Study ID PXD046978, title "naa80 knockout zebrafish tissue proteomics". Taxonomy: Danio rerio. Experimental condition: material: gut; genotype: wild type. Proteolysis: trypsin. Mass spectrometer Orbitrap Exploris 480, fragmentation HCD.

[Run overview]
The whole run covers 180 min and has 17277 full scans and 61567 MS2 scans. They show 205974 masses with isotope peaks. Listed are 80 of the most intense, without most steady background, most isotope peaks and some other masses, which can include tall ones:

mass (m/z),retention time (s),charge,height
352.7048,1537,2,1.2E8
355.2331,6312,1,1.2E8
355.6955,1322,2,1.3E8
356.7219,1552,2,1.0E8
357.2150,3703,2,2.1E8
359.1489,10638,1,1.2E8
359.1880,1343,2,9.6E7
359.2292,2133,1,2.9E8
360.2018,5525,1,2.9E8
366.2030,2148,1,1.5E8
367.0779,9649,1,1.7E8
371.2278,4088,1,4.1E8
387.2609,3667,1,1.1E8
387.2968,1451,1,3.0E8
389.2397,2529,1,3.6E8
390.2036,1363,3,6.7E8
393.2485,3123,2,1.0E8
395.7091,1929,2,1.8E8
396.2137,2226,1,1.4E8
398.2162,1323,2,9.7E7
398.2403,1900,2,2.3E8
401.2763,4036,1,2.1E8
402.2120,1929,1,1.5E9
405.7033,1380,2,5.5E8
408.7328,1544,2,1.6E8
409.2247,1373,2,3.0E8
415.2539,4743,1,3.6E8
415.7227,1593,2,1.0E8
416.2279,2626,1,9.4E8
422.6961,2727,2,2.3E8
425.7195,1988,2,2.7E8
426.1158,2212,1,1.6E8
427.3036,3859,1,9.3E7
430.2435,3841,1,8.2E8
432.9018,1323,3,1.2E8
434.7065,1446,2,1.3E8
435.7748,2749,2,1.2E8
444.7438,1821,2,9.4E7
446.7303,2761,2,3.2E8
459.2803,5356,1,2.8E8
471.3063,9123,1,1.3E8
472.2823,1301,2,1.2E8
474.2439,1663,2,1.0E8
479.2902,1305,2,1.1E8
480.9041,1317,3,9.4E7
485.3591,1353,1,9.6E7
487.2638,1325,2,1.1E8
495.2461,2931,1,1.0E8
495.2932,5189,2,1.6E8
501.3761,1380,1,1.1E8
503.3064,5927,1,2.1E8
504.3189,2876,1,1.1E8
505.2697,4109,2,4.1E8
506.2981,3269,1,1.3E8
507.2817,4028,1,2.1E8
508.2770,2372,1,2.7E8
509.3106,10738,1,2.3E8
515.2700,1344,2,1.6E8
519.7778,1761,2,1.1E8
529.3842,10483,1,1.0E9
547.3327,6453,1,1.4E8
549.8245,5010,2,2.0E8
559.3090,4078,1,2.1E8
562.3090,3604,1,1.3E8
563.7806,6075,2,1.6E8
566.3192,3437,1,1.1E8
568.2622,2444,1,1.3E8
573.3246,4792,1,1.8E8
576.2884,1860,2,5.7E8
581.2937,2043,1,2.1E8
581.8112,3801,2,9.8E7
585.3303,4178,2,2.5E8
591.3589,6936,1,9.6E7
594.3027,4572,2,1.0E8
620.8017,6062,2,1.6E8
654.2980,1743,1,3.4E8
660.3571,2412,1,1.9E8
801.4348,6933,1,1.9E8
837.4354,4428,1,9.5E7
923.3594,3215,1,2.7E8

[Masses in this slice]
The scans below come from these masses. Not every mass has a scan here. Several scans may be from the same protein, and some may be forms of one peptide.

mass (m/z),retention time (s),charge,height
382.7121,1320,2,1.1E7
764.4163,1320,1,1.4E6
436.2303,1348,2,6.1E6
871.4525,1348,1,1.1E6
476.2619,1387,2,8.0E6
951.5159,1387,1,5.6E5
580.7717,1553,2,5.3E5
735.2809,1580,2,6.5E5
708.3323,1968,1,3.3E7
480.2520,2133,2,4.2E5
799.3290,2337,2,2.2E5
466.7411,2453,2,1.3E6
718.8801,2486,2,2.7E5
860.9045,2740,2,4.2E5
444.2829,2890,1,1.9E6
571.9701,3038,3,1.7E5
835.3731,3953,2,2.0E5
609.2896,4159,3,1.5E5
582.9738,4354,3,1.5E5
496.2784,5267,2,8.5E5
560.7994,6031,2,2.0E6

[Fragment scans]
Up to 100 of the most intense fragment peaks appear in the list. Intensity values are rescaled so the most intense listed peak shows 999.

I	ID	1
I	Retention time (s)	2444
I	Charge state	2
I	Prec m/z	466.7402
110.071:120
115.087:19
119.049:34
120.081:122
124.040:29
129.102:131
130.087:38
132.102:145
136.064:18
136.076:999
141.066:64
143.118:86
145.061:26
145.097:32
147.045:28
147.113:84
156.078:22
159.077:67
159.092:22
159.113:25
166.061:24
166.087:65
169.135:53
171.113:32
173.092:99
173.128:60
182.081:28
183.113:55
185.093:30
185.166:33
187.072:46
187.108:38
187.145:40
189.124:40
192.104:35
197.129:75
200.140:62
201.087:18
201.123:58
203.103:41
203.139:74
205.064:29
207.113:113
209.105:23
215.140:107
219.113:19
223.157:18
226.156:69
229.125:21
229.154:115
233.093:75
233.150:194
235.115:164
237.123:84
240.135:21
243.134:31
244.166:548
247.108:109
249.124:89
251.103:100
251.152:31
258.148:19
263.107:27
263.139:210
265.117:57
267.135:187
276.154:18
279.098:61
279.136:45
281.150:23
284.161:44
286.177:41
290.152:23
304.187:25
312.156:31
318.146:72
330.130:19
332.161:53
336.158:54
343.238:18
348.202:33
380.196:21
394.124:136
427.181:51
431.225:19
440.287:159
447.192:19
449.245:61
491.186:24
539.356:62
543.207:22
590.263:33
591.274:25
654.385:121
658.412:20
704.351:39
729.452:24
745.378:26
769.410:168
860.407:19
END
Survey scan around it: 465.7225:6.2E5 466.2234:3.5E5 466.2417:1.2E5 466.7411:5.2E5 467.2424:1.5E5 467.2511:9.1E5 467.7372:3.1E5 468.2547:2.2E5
Leading candidate: YDDVPVPK
Probability: 99%
Protein: a variant or close relative of Filamin-A isoform X1 (flna, A0A8M3AYA1)
Identified fragments: y1-H2O 129.10, y1-NH3 130.09, imm Y 136.08, y1 147.11, y2-H2O 226.16, y2 244.17, a2 251.10, b2 279.10, internal DVP 312.16, internal DDV 330.13, y3 343.24, b3 394.12, internal DDVP 427.18, y4 440.29, y5 539.36, y6 654.39, y7 769.41

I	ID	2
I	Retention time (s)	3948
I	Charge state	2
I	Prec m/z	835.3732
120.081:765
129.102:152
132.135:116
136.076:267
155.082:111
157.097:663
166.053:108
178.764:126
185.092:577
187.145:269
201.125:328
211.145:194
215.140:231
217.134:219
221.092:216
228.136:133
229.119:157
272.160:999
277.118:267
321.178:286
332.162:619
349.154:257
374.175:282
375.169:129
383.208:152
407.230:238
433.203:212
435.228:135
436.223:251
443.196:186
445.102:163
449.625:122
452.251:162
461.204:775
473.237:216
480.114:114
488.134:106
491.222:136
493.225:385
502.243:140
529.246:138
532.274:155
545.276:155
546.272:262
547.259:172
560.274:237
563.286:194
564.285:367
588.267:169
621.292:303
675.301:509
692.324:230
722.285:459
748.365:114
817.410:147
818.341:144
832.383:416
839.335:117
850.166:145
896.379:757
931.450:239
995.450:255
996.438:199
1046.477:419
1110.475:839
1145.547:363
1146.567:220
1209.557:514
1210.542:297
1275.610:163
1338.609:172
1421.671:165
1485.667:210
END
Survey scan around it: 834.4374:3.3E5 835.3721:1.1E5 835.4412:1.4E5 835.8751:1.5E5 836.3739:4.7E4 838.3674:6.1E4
Leading candidate: SPFEVDVGM(ox)AQGDSSK
Probability: 99%
Protein: Filamin-A isoform X1 (flna, A0A8M3AYA1)
Identified fragments: imm F 120.08, y1-H2O 129.10, a2 157.10, b2 185.09, internal EV-CO 201.13, internal EV 229.12, internal FE 277.12, y3 321.18, b3 332.16, internal PFE 374.18, internal VGM(ox)A 375.17, b4-H2O 443.20, b4 461.20, y5 493.23, b5 560.27, internal PFEVD 588.27, y6 621.29, b6 675.30, y7 692.32, y9-CH4SO 832.38, y9 896.38, y10-CH4SO 931.45, y10 995.45, y11-CH4SO 1046.48, y11 1110.48, y12-CH4SO 1145.55, y12 1209.56, y13 1338.61, y14 1485.67

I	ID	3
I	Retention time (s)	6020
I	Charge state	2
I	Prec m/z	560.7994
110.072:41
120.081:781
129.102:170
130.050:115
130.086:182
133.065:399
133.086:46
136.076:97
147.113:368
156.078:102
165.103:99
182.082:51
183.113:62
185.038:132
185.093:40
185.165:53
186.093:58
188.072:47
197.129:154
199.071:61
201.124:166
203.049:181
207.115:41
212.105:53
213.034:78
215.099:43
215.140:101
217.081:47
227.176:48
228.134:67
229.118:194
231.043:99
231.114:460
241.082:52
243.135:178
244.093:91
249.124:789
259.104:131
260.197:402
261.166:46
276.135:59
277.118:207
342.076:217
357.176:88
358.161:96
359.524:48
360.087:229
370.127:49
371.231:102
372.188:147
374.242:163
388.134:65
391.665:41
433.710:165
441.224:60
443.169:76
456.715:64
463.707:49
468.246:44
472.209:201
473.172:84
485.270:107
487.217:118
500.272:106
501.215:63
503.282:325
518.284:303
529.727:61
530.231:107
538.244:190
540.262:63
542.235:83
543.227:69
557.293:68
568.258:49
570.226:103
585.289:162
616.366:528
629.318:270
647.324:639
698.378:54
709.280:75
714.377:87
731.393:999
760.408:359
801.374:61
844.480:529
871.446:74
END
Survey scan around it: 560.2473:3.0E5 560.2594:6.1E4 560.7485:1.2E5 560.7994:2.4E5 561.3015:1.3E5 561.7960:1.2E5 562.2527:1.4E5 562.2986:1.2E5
Leading candidate: EFLDIENIK
Probability: 99%
Protein: Filamin-A isoform X1 (flna, A0A8M3AYA1)
Identified fragments: imm F 120.08, y1-H2O 129.10, y1-NH3 130.09, y1 147.11, internal LD-CO 201.12, internal IE-CO 215.14, internal NI 228.13, internal LD 229.12, internal IE 243.14, internal EN 244.09, a2 249.12, y2 260.20, b2 277.12, internal IEN 357.18, internal DIE 358.16, b3-H2O 372.19, y3 374.24, y4-H2O 485.27, b4-H2O 487.22, y4 503.28, y5 616.37, y6 731.39, y7 844.48

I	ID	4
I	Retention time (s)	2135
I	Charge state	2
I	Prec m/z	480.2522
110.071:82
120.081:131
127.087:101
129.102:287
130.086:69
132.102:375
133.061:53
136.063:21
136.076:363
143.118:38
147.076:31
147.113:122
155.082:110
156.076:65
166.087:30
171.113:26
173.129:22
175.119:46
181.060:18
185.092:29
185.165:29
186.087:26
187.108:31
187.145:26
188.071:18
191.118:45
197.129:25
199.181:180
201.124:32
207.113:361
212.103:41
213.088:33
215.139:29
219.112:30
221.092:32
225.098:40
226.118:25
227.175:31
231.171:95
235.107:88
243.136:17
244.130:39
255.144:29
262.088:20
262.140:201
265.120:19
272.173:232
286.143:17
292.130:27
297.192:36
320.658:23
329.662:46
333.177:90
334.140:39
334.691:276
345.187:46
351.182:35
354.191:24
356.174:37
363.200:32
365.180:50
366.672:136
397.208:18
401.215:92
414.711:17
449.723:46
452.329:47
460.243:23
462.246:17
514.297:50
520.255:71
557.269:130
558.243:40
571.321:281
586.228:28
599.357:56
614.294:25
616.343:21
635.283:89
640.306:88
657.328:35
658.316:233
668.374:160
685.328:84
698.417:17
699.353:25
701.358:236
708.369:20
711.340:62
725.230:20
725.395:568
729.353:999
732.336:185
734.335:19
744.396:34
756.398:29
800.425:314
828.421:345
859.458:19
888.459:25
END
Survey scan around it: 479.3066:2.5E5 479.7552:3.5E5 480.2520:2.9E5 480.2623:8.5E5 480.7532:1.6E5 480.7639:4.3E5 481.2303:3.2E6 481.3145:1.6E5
Leading candidate: AYGPGIEPR
Probability: 99%
Protein: a variant or close relative of Filamin-A isoform X1 (flna, A0A8M3AYA1)
Identified fragments: imm Y 136.08, y1 175.12, a2 207.11, internal GPG 212.10, b2 235.11, y2-NH3 255.14, y2 272.17, b3 292.13, y6^2+ 334.69, y7^2+ 363.20, internal PGIE 397.21, y3 401.22, y4 514.30, y5 571.32, y6 668.37, y7-NH3 708.37, y7 725.40, y8 888.46

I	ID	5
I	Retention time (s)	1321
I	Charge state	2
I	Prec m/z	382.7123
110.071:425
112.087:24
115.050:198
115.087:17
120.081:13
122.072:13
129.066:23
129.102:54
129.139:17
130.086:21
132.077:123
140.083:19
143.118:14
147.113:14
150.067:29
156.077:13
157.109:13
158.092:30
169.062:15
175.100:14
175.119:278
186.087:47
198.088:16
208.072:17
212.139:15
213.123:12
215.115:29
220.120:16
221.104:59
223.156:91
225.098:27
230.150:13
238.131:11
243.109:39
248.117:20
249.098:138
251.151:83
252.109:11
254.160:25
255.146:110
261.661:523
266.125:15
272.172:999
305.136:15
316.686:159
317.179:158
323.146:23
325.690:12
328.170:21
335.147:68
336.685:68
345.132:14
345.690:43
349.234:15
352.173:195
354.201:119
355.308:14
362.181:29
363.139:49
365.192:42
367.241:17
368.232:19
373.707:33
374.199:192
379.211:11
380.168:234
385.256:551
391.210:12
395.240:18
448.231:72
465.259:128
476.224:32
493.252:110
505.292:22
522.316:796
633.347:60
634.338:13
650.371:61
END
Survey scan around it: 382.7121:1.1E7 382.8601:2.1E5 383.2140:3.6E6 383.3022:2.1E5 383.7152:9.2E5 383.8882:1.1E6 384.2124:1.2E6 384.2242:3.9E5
Leading candidate: GGQHIPR
Probability: 99%
Protein: Filamin-A isoform X1 (flna, A0A8M3AYA1)
Identified fragments: imm H 110.07, imm R-NH3 112.09, b2 115.05, y1-H2O 157.11, y1-NH3 158.09, y1 175.12, internal GQ 186.09, a3 215.12, internal HI-CO 223.16, b3-H2O 225.10, internal QH-CO 238.13, b3 243.11, internal HI 251.15, y2-H2O 254.16, y2-NH3 255.15, y4^2+ 261.66, internal QH 266.13, y2 272.17, y5-NH3^2+ 317.18, internal GQH 323.15, y5^2+ 325.69, y6-NH3^2+ 345.69, a4 352.17, y6^2+ 354.20, b4-NH3 363.14, y3-NH3 368.23, precursor-H2O^2+ 373.71, precursor-NH3^2+ 374.20, internal QHI 379.21, b4 380.17, y3 385.26, a5 465.26, b5-NH3 476.22, b5 493.25, y4-NH3 505.29, y4 522.32, y5-NH3 633.35, y5 650.37

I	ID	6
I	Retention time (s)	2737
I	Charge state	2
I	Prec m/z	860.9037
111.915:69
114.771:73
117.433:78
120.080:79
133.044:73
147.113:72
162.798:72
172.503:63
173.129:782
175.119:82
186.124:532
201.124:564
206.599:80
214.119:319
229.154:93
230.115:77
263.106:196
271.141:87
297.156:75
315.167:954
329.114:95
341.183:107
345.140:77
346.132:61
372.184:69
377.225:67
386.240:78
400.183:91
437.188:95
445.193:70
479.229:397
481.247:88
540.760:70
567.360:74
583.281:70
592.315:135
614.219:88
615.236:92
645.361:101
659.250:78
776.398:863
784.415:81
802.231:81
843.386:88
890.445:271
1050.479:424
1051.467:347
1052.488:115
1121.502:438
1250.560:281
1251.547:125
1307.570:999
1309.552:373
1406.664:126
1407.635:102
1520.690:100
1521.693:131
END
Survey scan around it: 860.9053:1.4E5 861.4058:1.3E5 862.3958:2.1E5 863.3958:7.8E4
Leading candidate: TVNVGEAC(cam)NPSLC(cam)TAK
Probability: 99%
Protein: Filamin-A isoform X1 (flna, A0A8M3AYA1)
Identified fragments: imm C(cam) 133.04, y1 147.11, a2 173.13, internal VN-CO 186.12, b2 201.12, internal VN 214.12, internal NVG 271.14, b3-H2O 297.16, b3 315.17, internal NVGE 400.18, y4 479.23, b6-NH3 583.28, y5 592.32, y7 776.40, y8 890.45, y9 1050.48, y10 1121.50, y11 1250.56, y12 1307.57, y13 1406.66, y14 1520.69, y14 isotope 1521.69

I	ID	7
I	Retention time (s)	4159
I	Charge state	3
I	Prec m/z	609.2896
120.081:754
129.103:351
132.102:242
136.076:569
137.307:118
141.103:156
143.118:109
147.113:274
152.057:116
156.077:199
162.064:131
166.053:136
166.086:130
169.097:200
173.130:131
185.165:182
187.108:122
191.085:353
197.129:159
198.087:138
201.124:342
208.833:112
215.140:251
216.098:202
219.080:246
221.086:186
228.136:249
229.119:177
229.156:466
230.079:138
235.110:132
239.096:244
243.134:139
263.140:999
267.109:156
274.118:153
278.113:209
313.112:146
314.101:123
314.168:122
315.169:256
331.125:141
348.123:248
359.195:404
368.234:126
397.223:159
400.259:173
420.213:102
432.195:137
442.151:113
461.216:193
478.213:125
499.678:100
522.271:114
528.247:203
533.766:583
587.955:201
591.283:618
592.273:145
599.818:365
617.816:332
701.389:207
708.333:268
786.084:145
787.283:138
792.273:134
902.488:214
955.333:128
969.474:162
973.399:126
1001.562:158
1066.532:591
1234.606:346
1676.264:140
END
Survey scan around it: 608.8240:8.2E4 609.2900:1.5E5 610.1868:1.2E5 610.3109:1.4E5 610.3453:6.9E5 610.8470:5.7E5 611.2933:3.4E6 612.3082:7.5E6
Leading candidate: M(ox)AEIMPAPGKDFYPDK
Probability: 99%
Protein: Filamin-A isoform X1 (flna, A0A8M3AYA1)
Identified fragments: imm F 120.08, y1-H2O 129.10, imm Y 136.08, y1 147.11, a2 191.09, b2 219.08, b3 348.12, y3 359.20, b4 461.22, y9^2+ 533.77, precursor-CH4SO^3+ 587.96, y11^2+ 617.82, internal PGKDFY 708.33, y8 969.47, y9 1066.53, y11 1234.61

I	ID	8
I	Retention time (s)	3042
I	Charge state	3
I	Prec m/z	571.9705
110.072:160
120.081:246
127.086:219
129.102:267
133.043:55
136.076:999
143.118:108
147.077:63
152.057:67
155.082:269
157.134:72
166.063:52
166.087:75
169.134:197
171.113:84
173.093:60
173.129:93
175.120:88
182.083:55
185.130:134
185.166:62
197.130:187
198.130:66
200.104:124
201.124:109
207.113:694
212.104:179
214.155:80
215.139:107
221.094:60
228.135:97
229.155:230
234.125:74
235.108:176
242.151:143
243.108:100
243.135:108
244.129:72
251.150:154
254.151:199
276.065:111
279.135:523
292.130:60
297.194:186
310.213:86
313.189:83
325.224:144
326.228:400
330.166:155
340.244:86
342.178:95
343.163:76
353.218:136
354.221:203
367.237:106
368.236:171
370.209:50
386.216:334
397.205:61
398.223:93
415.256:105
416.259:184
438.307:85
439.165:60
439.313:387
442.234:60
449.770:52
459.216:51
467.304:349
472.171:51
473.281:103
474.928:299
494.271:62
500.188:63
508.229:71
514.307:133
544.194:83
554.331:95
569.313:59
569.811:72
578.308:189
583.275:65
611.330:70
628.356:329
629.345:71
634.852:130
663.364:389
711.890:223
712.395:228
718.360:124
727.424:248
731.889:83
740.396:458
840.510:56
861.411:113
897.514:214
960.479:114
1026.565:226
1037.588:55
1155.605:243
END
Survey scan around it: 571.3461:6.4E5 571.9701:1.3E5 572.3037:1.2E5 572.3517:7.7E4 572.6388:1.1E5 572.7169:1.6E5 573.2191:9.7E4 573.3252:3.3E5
Leading candidate: AYGPGLEEGLVNKPNR
Probability: 99%
Protein: a variant or close relative of Filamin-A isoform X1 (flna, A0A8M3AYA1)
Identified fragments: imm Y 136.08, y1 175.12, a2 207.11, internal GPG 212.10, b2 235.11, b3 292.13, y3 386.22, y13^3+ 474.93, y4 514.31, y10-H2O^2+ 569.31, y10-H2O^2+ isotope 569.81, y10^2+ 578.31, internal PGLEEG 583.28, y5-NH3 611.33, y5 628.36, y11^2+ 634.85, y12^2+ 663.36, y13^2+ 711.89, y13^2+ isotope 712.40, y6 727.42, y14-NH3^2+ 731.89, y14^2+ 740.40, y7 840.51, y8 897.51, y9 1026.57, y10 1155.61

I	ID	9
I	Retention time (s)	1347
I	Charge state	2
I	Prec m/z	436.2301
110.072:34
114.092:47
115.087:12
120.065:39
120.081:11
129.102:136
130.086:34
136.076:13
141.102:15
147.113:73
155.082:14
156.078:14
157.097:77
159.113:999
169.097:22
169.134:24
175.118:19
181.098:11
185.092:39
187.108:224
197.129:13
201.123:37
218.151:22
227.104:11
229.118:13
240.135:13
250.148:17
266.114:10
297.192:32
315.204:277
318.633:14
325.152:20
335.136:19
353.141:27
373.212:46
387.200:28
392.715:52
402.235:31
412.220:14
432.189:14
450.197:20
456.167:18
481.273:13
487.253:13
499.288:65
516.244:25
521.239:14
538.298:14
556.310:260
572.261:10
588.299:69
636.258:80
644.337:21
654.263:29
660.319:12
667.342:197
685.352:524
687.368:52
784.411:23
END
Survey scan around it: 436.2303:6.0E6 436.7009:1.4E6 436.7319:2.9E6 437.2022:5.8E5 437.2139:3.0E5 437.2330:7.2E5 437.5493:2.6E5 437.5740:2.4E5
Leading candidate: SVEGPSPAK
Probability: 99%
Protein: Filamin-A isoform X1 (flna, A0A8M3AYA1)
Identified fragments: y1-H2O 129.10, y1-NH3 130.09, y1 147.11, internal GP 155.08, internal PS-CO 157.10, a2 159.11, b2-H2O 169.10, internal PS 185.09, b2 187.11, y2-NH3 201.12, y2 218.15, internal VE 229.12, y5^2+ 250.15, y3-H2O 297.19, y3 315.20, y8^2+ 392.72, y4 402.24, y5-H2O 481.27, y5 499.29, y6-H2O 538.30, y6 556.31, y7-H2O 667.34, y7 685.35

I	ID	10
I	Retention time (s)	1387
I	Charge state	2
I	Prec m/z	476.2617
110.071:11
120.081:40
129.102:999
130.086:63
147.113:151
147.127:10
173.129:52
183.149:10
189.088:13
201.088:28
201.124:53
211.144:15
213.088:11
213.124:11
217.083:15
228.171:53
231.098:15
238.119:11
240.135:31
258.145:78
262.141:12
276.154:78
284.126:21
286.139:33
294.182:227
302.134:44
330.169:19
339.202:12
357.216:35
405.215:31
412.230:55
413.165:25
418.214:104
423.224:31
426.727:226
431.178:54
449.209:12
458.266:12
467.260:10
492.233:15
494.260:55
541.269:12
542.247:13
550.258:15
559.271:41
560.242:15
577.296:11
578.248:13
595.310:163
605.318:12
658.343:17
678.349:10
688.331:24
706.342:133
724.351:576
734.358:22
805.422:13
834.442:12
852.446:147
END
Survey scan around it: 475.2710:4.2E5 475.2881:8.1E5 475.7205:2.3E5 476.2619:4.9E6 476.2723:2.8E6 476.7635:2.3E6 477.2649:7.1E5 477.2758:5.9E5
Leading candidate: VKETAEFK
Probability: 99%
Protein: Filamin-A isoform X1 (flna, A0A8M3AYA1)
Identified fragments: imm F 120.08, y1-H2O 129.10, y1-NH3 130.09, y1 147.11, internal AE 201.09, b2-NH3 211.14, internal ET-H2O 213.09, b2 228.17, internal ET 231.10, internal KE-H2O 240.14, internal KE 258.15, internal ETA-H2O 284.13, y2 294.18, internal ETA 302.13, b3-H2O 339.20, b3 357.22, y3-H2O 405.22, y7-NH3^2+ 418.21, y3 423.22, y7^2+ 426.73, internal ETAE 431.18, b4 458.27, precursor-H2O^2+ 467.26, y4 494.26, y5-H2O 577.30, y5 595.31, b6 658.34, y6-H2O 706.34, y6 724.35, y7-H2O 834.44, y7 852.45

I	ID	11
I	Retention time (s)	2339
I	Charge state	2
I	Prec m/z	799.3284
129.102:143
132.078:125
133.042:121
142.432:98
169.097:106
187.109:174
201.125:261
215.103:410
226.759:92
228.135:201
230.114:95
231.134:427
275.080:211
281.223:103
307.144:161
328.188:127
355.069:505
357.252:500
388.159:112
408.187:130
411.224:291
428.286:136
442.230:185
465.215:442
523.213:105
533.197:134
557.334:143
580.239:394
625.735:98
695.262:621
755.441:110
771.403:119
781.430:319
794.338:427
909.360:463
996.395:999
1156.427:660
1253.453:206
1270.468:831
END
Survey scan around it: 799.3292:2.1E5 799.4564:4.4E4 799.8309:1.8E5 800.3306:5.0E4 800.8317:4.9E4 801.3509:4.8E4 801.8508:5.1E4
Leading candidate: VDINC(cam)SDVDDGTC(cam)K
Probability: 99%
Protein: a variant or close relative of Filamin-A isoform X1 (flna, A0A8M3AYA1)
Identified fragments: y1-H2O 129.10, imm C(cam) 133.04, a2 187.11, b2 215.10, internal IN 228.14, internal NC(cam) 275.08, y2 307.14, b3 328.19, y3 408.19, b4 442.23, y4 465.22, y5 580.24, y6 695.26, y7 794.34, y8 909.36, y9 996.40, y10 1156.43, y11-NH3 1253.45, y11 1270.47

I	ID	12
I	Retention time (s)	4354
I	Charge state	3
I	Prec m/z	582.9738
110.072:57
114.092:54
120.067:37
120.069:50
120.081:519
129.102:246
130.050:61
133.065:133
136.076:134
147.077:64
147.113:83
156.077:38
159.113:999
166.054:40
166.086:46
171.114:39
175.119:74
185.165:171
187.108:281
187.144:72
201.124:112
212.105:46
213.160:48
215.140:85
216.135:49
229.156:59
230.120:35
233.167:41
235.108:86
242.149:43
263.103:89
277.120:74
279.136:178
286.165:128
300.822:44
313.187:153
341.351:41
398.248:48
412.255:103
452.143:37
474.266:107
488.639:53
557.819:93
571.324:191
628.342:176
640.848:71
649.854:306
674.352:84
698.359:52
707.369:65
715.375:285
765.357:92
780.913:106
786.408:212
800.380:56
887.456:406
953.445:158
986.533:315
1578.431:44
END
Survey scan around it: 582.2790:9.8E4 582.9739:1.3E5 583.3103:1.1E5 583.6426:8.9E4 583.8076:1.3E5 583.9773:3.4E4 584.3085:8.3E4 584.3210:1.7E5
Leading candidate: SVFDPSKVTASGPGLER
Probability: 99%
Protein: a variant or close relative of Filamin-A isoform X1 (flna, A0A8M3AYA1)
Identified fragments: imm F 120.08, a2 159.11, internal GL 171.11, y1 175.12, b2 187.11, internal VT 201.12, internal GPG 212.11, internal SK 216.14, internal FD-CO 235.11, internal FD 263.10, y5^2+ 286.17, internal PSK 313.19, internal PSKV 412.26, y4 474.27, y11^2+ 557.82, y5 571.32, y6 628.34, y13-H2O^2+ 640.85, y13^2+ 649.85, y7-NH3 698.36, y14^2+ 707.37, y7 715.38, y15^2+ 780.91, y8 786.41, y9 887.46, y10 986.53

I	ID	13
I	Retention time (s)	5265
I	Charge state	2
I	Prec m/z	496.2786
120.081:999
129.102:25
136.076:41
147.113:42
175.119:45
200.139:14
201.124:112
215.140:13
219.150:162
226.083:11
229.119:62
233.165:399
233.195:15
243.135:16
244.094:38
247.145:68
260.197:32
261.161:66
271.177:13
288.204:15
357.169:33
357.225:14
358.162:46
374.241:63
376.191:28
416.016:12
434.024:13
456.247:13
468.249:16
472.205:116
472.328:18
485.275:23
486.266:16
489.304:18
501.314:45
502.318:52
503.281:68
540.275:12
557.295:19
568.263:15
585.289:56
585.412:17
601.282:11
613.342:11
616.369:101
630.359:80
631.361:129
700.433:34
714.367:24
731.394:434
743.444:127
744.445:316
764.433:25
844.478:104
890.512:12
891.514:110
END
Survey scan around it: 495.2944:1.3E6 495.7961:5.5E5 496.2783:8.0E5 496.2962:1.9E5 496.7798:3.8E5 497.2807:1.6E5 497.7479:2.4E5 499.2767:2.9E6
Against scan 3, this peptide measures about 129.04 Da lighter. The peaks in common include that scan's y1, y2, y3, y4, y5, y6 and y7.
Leading candidate: FLDIENIK
Probability: 99%
Protein: Filamin-A isoform X1 (flna, A0A8M3AYA1)
Identified fragments: imm F 120.08, y1-H2O 129.10, y1 147.11, internal LD-CO 201.12, internal IE-CO 215.14, internal EN-H2O 226.08, internal LD 229.12, a2 233.17, internal IE 243.14, internal EN 244.09, y2 260.20, b2 261.16, internal DIE 358.16, y3 374.24, b3 376.19, internal DIEN 472.21, y4-H2O 485.28, y4 503.28, y5 616.37, y6-NH3 714.37, y6 731.39, y7 844.48

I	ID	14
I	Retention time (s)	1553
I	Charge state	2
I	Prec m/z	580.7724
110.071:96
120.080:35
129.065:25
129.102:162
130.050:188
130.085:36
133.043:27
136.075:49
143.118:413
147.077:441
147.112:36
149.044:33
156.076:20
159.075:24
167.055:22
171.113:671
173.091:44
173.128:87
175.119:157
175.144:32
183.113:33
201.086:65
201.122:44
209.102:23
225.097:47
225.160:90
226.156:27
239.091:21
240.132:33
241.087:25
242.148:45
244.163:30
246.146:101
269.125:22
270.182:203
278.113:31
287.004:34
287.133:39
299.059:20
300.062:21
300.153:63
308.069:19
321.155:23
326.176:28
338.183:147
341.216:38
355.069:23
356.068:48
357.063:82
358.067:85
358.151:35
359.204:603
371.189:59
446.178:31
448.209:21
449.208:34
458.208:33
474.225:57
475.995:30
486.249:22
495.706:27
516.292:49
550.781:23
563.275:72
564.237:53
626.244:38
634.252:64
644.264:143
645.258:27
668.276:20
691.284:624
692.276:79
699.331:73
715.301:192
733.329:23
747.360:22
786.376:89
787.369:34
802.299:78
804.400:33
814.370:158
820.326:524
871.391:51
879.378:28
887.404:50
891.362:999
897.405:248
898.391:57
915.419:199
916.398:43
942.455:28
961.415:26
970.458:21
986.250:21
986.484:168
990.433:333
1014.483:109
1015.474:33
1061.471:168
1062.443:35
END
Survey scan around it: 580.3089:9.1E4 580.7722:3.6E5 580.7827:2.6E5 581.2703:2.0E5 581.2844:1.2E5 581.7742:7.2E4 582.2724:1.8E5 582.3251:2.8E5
Leading candidate: VAVAEGC(cam)DPSR
Probability: 99%
Protein: a variant or close relative of Filamin-A isoform X1 (flna, A0A8M3AYA1)
Identified fragments: imm C(cam) 133.04, a2 143.12, b2 171.11, internal AE-CO 173.09, y1 175.12, internal AE 201.09, internal AVA 242.15, b3 270.18, b4 341.22, y3 359.20, y6 691.28, y7 820.33, y8 891.36, y9 990.43, y10 1061.47

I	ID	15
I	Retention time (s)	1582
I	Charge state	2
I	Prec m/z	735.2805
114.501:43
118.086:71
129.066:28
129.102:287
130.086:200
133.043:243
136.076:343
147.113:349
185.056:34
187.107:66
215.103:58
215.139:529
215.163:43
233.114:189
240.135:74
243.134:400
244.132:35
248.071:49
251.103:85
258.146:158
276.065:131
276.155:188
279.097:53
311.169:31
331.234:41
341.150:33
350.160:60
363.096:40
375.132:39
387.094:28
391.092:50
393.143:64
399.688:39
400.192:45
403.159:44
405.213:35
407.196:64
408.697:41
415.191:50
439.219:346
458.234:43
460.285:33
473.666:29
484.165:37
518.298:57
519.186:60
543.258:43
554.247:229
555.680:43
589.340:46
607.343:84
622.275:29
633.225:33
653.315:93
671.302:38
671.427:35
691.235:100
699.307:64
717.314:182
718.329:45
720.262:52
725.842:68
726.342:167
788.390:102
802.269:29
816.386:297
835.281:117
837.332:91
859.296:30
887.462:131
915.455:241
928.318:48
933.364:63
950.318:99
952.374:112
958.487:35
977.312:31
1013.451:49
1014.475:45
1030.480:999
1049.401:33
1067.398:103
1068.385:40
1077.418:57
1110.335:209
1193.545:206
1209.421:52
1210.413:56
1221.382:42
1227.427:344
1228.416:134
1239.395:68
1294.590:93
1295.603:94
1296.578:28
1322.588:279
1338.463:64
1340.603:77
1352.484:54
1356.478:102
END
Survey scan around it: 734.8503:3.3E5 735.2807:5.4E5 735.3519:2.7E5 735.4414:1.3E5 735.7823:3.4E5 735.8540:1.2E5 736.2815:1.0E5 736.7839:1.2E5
Leading candidate: IEC(cam)DDKGDGSC(cam)DV
Probability: 99%
Protein: Filamin-A isoform X1 (flna, A0A8M3AYA1)
Identified fragments: y1 118.09, imm C(cam) 133.04, y2-H2O 215.10, a2 215.14, y2 233.11, b2 243.13, internal SC(cam)D 363.10, y3-H2O 375.13, internal C(cam)DD 391.09, y3 393.14, b3 403.16, y5-H2O 519.19, b5 633.23, y7-H2O 691.24, y8 837.33, b8 933.36, y9 952.37, y10-H2O 1049.40, y10 1067.40, b10 1077.42, y11-H2O 1209.42, y11-NH3 1210.41, y11 1227.43, y12-H2O 1338.46, b12 1352.48, y12 1356.48

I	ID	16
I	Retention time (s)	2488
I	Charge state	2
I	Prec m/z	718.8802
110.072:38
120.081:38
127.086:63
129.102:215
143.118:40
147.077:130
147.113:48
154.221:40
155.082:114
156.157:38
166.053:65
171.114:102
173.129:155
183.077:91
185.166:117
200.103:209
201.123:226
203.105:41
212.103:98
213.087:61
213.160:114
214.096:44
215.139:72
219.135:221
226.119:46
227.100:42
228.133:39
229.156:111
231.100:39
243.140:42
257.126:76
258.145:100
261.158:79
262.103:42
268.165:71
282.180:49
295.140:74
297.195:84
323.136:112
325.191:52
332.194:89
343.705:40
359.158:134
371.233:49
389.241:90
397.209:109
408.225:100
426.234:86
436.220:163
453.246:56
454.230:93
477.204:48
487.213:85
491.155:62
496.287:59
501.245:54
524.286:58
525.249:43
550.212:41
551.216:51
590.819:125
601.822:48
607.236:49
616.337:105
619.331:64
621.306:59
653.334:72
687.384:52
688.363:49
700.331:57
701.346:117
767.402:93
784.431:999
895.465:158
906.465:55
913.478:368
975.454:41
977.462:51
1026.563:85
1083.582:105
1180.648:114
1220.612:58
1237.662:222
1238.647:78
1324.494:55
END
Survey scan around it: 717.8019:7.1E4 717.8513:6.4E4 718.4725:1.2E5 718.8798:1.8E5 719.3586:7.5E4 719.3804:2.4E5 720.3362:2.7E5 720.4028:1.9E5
Leading candidate: AQGPGLEPAGNIANK
Probability: 99%
Protein: Filamin-A isoform X1 (flna, A0A8M3AYA1)
Identified fragments: internal GP-CO 127.09, y1-H2O 129.10, internal GL-CO 143.12, y1 147.11, internal GP 155.08, internal GL 171.11, b2-NH3 183.08, b2 200.10, internal GPG 212.10, internal PAG 226.12, internal NI 228.13, b3 257.13, y2 261.16, internal PGL 268.17, internal GPGL 325.19, y3 332.19, internal PGLE 397.21, internal PAGNI 453.25, a6 496.29, b6 524.29, y12^2+ 590.82, y6 616.34, y13^2+ 619.33, b7 653.33, y7 687.38, y8-NH3 767.40, y8 784.43, y9-H2O 895.47, y9 913.48, b11-NH3 975.45, y10 1026.56, y11 1083.58, y12 1180.65, y13-NH3 1220.61, y13 1237.66

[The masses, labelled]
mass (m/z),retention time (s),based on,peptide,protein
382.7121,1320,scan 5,GGQHIPR,flna
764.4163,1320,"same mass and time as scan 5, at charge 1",GGQHIPR,flna
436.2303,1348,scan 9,SVEGPSPAK,flna
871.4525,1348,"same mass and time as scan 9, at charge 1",SVEGPSPAK,flna
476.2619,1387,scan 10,VKETAEFK,flna
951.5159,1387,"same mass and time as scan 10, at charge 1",VKETAEFK,flna
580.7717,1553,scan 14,VAVAEGC(cam)DPSR,a variant or close relative of flna
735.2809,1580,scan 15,IEC(cam)DDKGDGSC(cam)DV,flna
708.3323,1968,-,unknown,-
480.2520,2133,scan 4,AYGPGIEPR,a variant or close relative of flna
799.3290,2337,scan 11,VDINC(cam)SDVDDGTC(cam)K,a variant or close relative of flna
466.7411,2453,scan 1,YDDVPVPK,a variant or close relative of flna
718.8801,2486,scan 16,AQGPGLEPAGNIANK,flna
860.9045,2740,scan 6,TVNVGEAC(cam)NPSLC(cam)TAK,flna
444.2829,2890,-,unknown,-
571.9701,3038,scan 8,AYGPGLEEGLVNKPNR,a variant or close relative of flna
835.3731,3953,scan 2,SPFEVDVGM(ox)AQGDSSK,flna
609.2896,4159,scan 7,M(ox)AEIMPAPGKDFYPDK,flna
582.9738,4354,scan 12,SVFDPSKVTASGPGLER,a variant or close relative of flna
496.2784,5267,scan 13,FLDIENIK,flna
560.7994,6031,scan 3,EFLDIENIK,flna

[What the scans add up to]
- Scans 1, 2, 3, 4, 5, 6, 7, 8, 9, 10, 11, 12, 13, 14, 15 and 16: 16 peptides of Filamin-A isoform X1 (flna, A0A8M3AYA1) or of its close relatives.